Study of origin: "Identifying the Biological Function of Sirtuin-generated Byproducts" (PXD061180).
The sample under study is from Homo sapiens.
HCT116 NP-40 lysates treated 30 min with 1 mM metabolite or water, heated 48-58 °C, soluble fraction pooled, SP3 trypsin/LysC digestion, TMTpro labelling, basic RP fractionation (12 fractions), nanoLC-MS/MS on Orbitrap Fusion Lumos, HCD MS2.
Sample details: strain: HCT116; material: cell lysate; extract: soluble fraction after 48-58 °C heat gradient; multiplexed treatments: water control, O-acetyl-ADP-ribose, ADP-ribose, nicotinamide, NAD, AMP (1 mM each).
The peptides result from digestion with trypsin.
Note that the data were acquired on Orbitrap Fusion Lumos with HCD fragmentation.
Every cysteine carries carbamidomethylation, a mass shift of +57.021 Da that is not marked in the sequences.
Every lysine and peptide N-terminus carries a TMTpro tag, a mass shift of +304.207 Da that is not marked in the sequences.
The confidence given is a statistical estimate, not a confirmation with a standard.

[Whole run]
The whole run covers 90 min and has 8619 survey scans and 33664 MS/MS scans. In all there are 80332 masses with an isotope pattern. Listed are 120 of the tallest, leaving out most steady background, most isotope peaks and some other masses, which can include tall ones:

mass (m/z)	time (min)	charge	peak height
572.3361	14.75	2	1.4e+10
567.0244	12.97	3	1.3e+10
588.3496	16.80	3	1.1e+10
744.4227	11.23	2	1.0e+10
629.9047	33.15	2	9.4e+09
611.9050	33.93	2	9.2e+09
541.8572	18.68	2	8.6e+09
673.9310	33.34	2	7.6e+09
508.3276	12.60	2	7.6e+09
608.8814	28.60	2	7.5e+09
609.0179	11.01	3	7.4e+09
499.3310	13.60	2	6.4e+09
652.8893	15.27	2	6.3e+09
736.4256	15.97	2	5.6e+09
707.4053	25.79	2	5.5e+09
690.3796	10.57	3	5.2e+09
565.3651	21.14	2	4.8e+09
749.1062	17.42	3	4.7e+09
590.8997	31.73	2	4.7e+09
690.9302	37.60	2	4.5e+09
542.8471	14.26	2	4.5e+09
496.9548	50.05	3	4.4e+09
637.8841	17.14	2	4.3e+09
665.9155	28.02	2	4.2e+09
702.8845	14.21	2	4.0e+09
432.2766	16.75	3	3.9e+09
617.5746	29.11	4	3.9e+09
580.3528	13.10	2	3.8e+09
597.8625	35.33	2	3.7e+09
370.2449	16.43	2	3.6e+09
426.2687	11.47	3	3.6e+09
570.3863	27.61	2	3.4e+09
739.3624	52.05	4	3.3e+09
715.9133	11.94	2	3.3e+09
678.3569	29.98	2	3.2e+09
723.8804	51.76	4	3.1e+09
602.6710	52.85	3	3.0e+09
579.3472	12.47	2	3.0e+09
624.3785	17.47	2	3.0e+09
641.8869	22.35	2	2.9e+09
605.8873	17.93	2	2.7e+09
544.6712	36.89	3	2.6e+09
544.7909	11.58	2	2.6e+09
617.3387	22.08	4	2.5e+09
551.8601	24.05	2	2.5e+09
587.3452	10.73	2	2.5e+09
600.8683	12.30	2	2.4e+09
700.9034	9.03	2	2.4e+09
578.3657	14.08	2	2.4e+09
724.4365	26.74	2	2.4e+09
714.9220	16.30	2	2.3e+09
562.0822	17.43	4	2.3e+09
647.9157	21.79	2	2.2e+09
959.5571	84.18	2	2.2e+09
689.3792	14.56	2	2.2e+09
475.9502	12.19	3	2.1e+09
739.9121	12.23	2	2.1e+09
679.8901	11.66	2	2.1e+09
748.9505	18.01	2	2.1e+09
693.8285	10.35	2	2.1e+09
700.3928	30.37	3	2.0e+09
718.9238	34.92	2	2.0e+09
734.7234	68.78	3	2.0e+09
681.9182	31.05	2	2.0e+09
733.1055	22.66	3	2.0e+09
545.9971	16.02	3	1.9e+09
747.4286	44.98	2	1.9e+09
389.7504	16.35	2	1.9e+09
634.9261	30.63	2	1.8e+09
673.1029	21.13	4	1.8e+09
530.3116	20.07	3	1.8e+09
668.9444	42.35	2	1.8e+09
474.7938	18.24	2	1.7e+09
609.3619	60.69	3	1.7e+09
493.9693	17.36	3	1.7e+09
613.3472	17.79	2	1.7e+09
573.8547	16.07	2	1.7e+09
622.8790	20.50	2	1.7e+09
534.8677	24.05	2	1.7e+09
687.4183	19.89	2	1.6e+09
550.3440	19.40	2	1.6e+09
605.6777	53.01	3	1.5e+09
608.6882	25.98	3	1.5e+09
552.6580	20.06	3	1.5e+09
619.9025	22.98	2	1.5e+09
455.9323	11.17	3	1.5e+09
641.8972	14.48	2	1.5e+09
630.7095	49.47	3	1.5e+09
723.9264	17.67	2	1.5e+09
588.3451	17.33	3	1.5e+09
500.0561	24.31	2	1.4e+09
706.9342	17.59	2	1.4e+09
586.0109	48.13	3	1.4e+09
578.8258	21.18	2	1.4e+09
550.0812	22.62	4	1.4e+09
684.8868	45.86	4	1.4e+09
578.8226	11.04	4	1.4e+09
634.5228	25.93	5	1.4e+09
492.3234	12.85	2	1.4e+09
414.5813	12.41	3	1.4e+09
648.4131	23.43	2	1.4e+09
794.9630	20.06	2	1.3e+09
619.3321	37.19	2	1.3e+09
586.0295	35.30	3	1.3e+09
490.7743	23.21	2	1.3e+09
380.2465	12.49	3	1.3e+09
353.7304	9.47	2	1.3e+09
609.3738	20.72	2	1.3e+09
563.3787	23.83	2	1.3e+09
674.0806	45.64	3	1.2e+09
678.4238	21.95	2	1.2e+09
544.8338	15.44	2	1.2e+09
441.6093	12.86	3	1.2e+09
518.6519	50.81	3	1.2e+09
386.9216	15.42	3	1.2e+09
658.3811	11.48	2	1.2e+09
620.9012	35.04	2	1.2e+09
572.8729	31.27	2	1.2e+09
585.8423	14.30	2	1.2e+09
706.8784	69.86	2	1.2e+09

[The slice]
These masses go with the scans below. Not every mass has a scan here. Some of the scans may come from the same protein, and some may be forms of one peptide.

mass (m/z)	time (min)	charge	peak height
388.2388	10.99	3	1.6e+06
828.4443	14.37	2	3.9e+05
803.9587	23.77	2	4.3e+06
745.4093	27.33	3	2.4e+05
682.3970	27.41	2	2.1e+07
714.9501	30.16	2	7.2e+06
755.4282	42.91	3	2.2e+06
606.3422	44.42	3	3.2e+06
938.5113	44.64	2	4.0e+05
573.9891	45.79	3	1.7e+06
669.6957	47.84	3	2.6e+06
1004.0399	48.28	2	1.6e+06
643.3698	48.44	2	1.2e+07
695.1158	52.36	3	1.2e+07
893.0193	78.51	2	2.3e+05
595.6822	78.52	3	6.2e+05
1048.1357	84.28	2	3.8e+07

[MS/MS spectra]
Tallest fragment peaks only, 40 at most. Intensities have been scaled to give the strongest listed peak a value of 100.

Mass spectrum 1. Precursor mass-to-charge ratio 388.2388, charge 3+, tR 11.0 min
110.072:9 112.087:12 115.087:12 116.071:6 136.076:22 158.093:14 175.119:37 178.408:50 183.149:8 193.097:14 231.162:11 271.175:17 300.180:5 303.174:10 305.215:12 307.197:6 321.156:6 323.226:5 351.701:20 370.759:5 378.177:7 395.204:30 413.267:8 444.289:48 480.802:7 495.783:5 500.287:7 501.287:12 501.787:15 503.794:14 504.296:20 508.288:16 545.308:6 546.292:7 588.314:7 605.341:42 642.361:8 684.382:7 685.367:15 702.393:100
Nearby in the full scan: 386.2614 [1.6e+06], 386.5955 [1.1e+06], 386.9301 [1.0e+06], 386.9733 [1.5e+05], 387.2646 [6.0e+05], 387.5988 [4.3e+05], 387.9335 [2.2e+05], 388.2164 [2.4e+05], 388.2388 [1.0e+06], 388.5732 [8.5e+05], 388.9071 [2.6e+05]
Shortlist:
1. RPPIGYR 99%
Assignments:
imm R-NH3 112.087
imm Y 136.076
y1-NH3 158.093
y1 175.119
b1++ 231.162
b2-NH3++ 271.175
y5++ 303.174
intact tag 305.215
y2-NH3 321.156
y6++ 351.701
y3-NH3 378.177
y3 395.204
b5++ 413.267
y4 508.288
y5-NH3 588.314
y5 605.341
y6-NH3 685.367
y6 702.393

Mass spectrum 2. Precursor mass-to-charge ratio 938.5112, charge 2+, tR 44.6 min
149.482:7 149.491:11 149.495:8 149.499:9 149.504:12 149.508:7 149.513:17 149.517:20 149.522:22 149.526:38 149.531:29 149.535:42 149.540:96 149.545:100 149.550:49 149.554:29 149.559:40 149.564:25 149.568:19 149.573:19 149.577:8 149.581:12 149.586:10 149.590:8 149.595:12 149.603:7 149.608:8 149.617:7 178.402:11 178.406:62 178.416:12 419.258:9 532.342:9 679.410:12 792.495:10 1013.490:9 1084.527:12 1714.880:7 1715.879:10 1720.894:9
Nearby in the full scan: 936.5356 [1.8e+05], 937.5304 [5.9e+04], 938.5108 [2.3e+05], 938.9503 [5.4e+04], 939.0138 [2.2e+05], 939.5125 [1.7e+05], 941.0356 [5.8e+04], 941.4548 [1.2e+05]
Shortlist:
1. NIFIAGCSEEK 90%
Assignments:
b1 419.258
b2 532.342
b3 679.410
b4 792.495
y6 1013.490
y7 1084.527

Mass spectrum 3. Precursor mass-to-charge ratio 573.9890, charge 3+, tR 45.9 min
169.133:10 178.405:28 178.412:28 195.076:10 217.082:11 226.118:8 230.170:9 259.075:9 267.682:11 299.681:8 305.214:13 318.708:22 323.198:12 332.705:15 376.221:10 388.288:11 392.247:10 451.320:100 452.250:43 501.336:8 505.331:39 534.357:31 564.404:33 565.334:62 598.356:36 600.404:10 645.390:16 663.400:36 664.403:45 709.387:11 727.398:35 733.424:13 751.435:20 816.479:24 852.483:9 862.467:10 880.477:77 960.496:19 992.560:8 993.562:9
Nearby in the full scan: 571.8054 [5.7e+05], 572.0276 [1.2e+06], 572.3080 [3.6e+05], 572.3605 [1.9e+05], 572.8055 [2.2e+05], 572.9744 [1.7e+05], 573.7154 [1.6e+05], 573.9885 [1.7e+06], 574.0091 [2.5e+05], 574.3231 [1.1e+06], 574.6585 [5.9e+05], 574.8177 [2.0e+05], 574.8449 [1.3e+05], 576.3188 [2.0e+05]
Shortlist:
1. M(ox)LVSEIEM(ox)K 99%
Assignments:
SE internal 217.082
y2-CH4SO++ 267.682
y2++ 299.681
intact tag 305.214
y1 451.320
b1 452.250
b2-CH4SO 501.336
y2-CH4SO 534.357
b2 565.334
y2 598.356
b3-CH4SO 600.404
y3-CH4SO 663.400
b3 664.403
y3-H2O 709.387
y3 727.398
b4-H2O 733.424
b4 751.435
b5-CH4SO 816.479
a5 852.483
b5-H2O 862.467
b5 880.477
y6-CH4SO 992.560
b6 993.562

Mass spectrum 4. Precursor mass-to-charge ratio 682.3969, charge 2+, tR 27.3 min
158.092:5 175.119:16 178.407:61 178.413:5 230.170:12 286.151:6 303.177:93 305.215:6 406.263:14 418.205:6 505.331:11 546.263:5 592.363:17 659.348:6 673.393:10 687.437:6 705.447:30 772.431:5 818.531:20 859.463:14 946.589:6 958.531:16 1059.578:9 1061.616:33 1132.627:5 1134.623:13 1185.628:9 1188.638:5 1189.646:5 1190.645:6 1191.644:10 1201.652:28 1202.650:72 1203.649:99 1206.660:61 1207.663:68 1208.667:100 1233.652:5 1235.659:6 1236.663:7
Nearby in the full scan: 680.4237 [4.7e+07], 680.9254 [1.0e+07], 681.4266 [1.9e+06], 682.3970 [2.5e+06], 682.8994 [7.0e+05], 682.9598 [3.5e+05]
Shortlist:
1. TVSLIQDAGR 99%
Assignments:
y1-NH3 158.092
y1 175.119
y3-NH3 286.151
y3 303.177
intact tag 305.215
b1 406.263
y4 418.205
b2 505.331
y5 546.263
b3 592.363
y6 659.348
parent-H2O++ 673.393
b4-H2O 687.437
b4 705.447
y7 772.431
b5 818.531
y8 859.463
b6 946.589
y9 958.531
b7 1061.616

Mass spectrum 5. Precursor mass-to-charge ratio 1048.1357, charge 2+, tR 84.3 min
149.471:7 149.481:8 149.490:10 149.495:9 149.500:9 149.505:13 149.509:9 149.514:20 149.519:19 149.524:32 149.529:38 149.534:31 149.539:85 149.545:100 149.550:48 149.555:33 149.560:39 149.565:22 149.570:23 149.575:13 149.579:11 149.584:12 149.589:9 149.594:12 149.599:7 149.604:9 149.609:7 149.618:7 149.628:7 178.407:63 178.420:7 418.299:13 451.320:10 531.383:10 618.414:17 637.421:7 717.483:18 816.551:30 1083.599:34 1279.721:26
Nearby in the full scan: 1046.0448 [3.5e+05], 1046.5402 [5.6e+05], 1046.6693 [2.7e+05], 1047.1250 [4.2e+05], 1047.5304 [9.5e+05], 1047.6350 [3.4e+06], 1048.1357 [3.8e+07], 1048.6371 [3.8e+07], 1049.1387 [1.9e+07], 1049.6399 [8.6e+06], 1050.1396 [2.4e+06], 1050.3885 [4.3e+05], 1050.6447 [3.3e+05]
Shortlist:
1. LLSVVPVPEGYSVK 99%
Assignments:
b1 418.299
y1 451.320
b2 531.383
b3 618.414
y3 637.421
b4 717.483
b5 816.551
y7 1083.599
y9 1279.721

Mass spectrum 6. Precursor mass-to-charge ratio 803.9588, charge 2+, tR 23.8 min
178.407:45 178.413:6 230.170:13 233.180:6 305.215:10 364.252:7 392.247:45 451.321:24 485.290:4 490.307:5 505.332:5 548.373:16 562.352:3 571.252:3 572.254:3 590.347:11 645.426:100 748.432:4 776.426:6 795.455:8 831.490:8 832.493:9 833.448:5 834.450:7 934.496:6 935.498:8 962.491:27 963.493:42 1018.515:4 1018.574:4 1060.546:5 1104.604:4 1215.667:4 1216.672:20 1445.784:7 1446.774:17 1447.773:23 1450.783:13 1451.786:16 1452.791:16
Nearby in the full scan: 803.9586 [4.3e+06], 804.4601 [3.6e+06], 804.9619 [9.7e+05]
Shortlist:
1. SPTWGEPPK 99%
Assignments:
intact tag 305.215
a1 364.252
b1 392.247
y1 451.321
y2 548.373
a3 562.352
PTWGE internal 571.252
b3 590.347
y3 645.426
a4 748.432
b4 776.426
y5 831.490
b5 833.448
a6 934.496
b6 962.491
y8 1215.667

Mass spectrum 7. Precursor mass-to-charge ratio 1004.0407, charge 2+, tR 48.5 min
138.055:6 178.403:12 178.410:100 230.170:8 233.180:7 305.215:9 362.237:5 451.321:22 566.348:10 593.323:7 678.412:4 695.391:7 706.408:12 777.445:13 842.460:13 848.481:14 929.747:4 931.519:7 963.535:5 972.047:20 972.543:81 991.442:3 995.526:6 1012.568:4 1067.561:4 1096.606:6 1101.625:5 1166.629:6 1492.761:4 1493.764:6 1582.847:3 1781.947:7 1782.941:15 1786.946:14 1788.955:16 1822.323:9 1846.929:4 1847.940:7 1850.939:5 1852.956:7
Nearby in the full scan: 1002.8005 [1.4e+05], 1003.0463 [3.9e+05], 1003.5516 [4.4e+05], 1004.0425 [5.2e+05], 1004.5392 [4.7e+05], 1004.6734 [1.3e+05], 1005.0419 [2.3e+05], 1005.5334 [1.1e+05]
Shortlist:
1. GSGSLAAM(ox)AVFEDK 99%
Assignments:
intact tag 305.215
b1 362.237
y1 451.321
y2 566.348
b4 593.323
a5 678.412
y3 695.391
b5 706.408
b6 777.445
y4 842.460
b7 848.481
b8-CH4SO 931.519
parent-CH4SO++ 972.047
b8 995.526
y6 1012.568
b10-CH4SO 1101.625
b13-CH4SO 1492.761
b13-CH4SO isotope 1493.764

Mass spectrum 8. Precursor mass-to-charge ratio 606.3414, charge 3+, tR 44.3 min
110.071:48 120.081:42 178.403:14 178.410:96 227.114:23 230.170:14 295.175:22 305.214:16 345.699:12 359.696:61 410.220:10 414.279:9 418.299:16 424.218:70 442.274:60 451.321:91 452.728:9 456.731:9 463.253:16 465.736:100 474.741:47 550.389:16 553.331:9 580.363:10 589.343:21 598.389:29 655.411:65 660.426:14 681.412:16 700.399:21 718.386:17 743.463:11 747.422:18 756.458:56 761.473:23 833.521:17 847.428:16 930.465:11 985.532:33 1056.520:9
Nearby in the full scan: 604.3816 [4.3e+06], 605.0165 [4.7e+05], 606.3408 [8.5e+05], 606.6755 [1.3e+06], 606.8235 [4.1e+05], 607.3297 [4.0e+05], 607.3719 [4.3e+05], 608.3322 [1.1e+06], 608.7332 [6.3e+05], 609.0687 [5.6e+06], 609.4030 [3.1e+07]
Shortlist:
1. IIETMPM(ox)TEK 95%
Assignments:
intact tag 305.214
b1 418.299
y1 451.321
y5++ 463.253
y2 580.363
b3 660.426
y3 681.412
b4-H2O 743.463
b4 761.473

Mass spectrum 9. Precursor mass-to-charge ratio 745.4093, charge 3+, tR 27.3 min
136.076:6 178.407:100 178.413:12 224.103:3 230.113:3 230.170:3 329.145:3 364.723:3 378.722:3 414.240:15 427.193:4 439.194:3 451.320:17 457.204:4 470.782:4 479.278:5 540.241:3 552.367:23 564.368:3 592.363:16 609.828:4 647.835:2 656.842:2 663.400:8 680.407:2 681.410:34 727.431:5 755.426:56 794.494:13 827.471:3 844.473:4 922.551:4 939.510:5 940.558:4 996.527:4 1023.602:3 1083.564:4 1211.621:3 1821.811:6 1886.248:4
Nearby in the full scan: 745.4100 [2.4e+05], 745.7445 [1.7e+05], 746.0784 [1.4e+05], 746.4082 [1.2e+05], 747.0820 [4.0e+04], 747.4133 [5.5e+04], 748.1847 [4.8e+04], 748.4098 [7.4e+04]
Shortlist:
1. SSLYPSGSQTQIETK 99%
Assignments:
imm Y 136.076
QT internal 230.113
PSGS internal 329.145
y1 451.320
PSGSQ internal 457.204
b2 479.278
y2 552.367
a3 564.368
b3 592.363
y3-H2O 663.400
y3 681.410
a4 727.431
b4 755.426
y4 794.494
y5 922.551
b6 939.510
b7 996.527
y6 1023.602
b8 1083.564
b9 1211.621

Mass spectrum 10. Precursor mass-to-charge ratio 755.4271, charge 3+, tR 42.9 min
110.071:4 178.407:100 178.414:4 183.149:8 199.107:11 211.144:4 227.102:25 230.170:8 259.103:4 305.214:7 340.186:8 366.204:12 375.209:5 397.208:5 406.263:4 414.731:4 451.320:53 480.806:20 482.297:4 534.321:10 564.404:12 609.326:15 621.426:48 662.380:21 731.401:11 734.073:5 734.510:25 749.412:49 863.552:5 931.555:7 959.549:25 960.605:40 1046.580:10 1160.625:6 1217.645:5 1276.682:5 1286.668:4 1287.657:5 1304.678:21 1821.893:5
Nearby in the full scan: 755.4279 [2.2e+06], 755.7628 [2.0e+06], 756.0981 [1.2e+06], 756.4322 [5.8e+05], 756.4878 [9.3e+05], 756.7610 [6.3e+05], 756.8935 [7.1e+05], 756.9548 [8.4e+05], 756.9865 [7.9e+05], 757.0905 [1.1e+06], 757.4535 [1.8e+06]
Shortlist:
1. TQQSPISNGSPELGIK 99%
Assignments:
PI-CO internal 183.149
PE-CO internal 199.107
PI internal 211.144
PE internal 227.102
SNG internal 259.103
intact tag 305.214
PEL internal 340.186
PELG internal 397.208
b1 406.263
y1 451.320
y6++ 480.806
b2 534.321
y2 564.404
y3 621.426
b3 662.380
b4-H2O 731.401
y4 734.510
b4 749.412
y5 863.552
a6 931.555
b6 959.549
y6 960.605
b7 1046.580
b8 1160.625
b9 1217.645
a10 1276.682
b10-H2O 1286.668
b10-NH3 1287.657
b10 1304.678

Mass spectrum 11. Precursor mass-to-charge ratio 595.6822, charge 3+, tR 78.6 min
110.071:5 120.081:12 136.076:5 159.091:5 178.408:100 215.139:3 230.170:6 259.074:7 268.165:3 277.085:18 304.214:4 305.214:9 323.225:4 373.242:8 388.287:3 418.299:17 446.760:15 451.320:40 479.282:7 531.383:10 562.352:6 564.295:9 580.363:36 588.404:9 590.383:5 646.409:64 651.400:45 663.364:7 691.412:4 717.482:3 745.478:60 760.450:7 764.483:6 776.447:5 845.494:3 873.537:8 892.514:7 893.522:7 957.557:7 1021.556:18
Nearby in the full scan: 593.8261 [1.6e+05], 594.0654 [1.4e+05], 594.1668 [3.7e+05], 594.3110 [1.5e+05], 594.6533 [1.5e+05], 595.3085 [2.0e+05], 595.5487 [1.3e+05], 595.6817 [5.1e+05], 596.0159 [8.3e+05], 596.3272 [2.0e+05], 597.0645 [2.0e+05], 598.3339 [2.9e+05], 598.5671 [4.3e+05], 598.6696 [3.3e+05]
Shortlist:
1. LLDVM(ox)ELAEK 99%
Assignments:
M(ox)E-H2O internal 259.074
M(ox)E internal 277.085
intact tag 305.214
b1 418.299
y1 451.320
b2 531.383
y2-H2O 562.352
y2 580.363
b3 646.409
y3 651.400
a4 717.482
b4 745.478
y4 764.483
b5 892.514
y5 893.522
b6-CH4SO 957.557
b6 1021.556

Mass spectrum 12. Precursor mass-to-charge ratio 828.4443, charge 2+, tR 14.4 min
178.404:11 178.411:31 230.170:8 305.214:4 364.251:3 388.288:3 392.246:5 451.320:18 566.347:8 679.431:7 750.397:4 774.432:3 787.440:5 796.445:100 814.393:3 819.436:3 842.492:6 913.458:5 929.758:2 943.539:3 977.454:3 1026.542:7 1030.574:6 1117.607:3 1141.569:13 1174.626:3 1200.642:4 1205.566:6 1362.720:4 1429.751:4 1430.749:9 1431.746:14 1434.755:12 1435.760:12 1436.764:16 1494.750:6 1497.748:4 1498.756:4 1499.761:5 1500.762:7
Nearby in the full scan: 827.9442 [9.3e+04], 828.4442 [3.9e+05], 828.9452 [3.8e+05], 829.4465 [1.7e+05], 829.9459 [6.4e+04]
Shortlist:
1. SM(ox)SSTYIDK 99%
Assignments:
intact tag 305.214
a1 364.251
b1 392.246
y1 451.320
y2 566.347
y3 679.431
b5-CH4SO 750.397
parent-CH4SO++ 796.445
b5 814.393
parent-H2O++ 819.436
y4 842.492
b6-CH4SO 913.458
y5 943.539
b6 977.454
b7-CH4SO 1026.542
y6 1030.574
y7 1117.607
b8-CH4SO 1141.569
y8-CH4SO 1200.642
b8 1205.566

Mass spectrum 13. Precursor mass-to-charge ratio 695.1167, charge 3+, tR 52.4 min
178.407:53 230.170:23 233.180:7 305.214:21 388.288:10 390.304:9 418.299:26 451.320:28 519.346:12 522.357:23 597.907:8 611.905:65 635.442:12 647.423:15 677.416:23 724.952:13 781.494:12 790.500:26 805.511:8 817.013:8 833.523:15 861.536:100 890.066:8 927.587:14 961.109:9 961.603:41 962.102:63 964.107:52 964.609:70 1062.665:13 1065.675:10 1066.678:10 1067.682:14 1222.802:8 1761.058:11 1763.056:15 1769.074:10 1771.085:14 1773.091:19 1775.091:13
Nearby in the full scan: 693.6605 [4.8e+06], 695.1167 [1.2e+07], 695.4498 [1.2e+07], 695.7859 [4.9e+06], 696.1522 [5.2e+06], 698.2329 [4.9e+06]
Shortlist:
1. LTSAIKPEIAK 99%
Assignments:
intact tag 305.214
a1 390.304
b1 418.299
y1 451.320
b2 519.346
y2 522.357
b6++ 611.905
y3 635.442
y6++ 647.423
b4 677.416
b8++ 724.952
b9++ 781.494
b5 790.500
b10++ 817.013
y10++ 833.523
y5 861.536
b6 1222.802

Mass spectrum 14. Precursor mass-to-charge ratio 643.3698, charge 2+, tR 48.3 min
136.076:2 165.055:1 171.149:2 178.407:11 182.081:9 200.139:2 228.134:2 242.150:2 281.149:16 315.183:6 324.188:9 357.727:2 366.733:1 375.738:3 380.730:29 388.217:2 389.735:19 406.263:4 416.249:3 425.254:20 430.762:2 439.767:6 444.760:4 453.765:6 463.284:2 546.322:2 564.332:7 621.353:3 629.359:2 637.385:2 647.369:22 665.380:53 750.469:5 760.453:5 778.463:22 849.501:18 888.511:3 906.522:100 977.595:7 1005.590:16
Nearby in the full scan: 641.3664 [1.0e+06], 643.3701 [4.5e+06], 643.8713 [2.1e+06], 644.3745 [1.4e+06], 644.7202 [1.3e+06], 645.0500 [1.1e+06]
Shortlist:
1. TGTTIAGVVY 99%
Assignments:
imm Y 136.076
y1 182.081
AGV internal 228.134
IAG internal 242.150
y2 281.149
b1 406.263
b2 463.284
b3-H2O 546.322
b3 564.332
a4 637.385
b4-H2O 647.369
b4 665.380
a5 750.469
b5-H2O 760.453
b5 778.463
b6 849.501
b7-H2O 888.511
b7 906.522
a8 977.595
b8 1005.590

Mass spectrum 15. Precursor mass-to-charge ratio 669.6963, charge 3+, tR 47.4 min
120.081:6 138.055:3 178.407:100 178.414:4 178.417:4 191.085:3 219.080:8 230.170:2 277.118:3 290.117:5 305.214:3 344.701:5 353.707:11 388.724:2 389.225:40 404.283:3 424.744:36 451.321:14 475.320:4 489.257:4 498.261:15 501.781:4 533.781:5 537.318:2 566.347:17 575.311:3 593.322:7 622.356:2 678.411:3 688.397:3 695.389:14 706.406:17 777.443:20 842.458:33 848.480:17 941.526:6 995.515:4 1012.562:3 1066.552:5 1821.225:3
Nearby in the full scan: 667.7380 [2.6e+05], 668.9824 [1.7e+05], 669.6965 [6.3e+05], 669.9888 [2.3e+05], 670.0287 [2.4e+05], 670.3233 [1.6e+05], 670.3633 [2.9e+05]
Same neutral mass as scan 7, at another charge. Recurring here: that scan's b6, b7, b8, y1, y2, y3, y4 and y6.
Shortlist:
1. GSGSLAAM(ox)AVFEDK 99%
Assignments:
imm F 120.081
AAM(ox) internal 290.117
intact tag 305.214
y1 451.321
y2 566.347
b4-H2O 575.311
b4 593.322
a5 678.411
b5-H2O 688.397
y3 695.389
b5 706.406
b6 777.443
y4 842.458
b7 848.480
y5 941.526
b8 995.515
y6 1012.562
b9 1066.552

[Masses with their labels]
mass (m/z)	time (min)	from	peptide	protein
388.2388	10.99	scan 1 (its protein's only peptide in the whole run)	RPPIGYR	REEP4 (rests on one peptide)
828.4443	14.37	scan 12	SM(ox)SSTYIDK	DST
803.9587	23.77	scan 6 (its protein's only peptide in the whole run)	SPTWGEPPK	TNRC6C (rests on one peptide)
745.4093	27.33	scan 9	SSLYPSGSQTQIETK	DST
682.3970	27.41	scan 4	TVSLIQDAGR	PTRH2
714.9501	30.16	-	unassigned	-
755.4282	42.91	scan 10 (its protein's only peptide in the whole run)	TQQSPISNGSPELGIK	ELF2 (rests on one peptide)
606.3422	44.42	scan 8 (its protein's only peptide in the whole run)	IIETMPM(ox)TEK	ACBD5 (rests on one peptide)
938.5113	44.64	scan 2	NIFIAGCSEEK	GARRE1
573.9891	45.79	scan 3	M(ox)LVSEIEM(ox)K	DST
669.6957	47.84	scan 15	GSGSLAAM(ox)AVFEDK	PSMB7
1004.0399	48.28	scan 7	GSGSLAAM(ox)AVFEDK	PSMB7
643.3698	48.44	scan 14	TGTTIAGVVY	PSMB7
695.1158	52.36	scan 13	LTSAIKPEIAK	GARRE1
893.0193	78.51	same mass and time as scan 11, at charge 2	LLDVM(ox)ELAEK	DST
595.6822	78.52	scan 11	LLDVM(ox)ELAEK	DST
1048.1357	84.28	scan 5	LLSVVPVPEGYSVK	ADISSP

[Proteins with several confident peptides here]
- Scans 2 and 13: 2 peptides of Granule associated Rac and RHOG effector protein 1 (GARRE1, O15063). These scans cover residues 131-141 and 567-577 of its 1070 residues.
- Scans 3, 9, 11 and 12: 4 peptides of Dystonin (DST, Q03001). These scans cover residues 1162-1170, 1336-1344, 6153-6162 and 7127-7141 of its 7570 residues.
- Scans 7, 14 and 15: 2 peptides of Proteasome subunit beta type-7 (PSMB7, Q99436). These scans cover residues 42-51 and 171-184 of its 277 residues.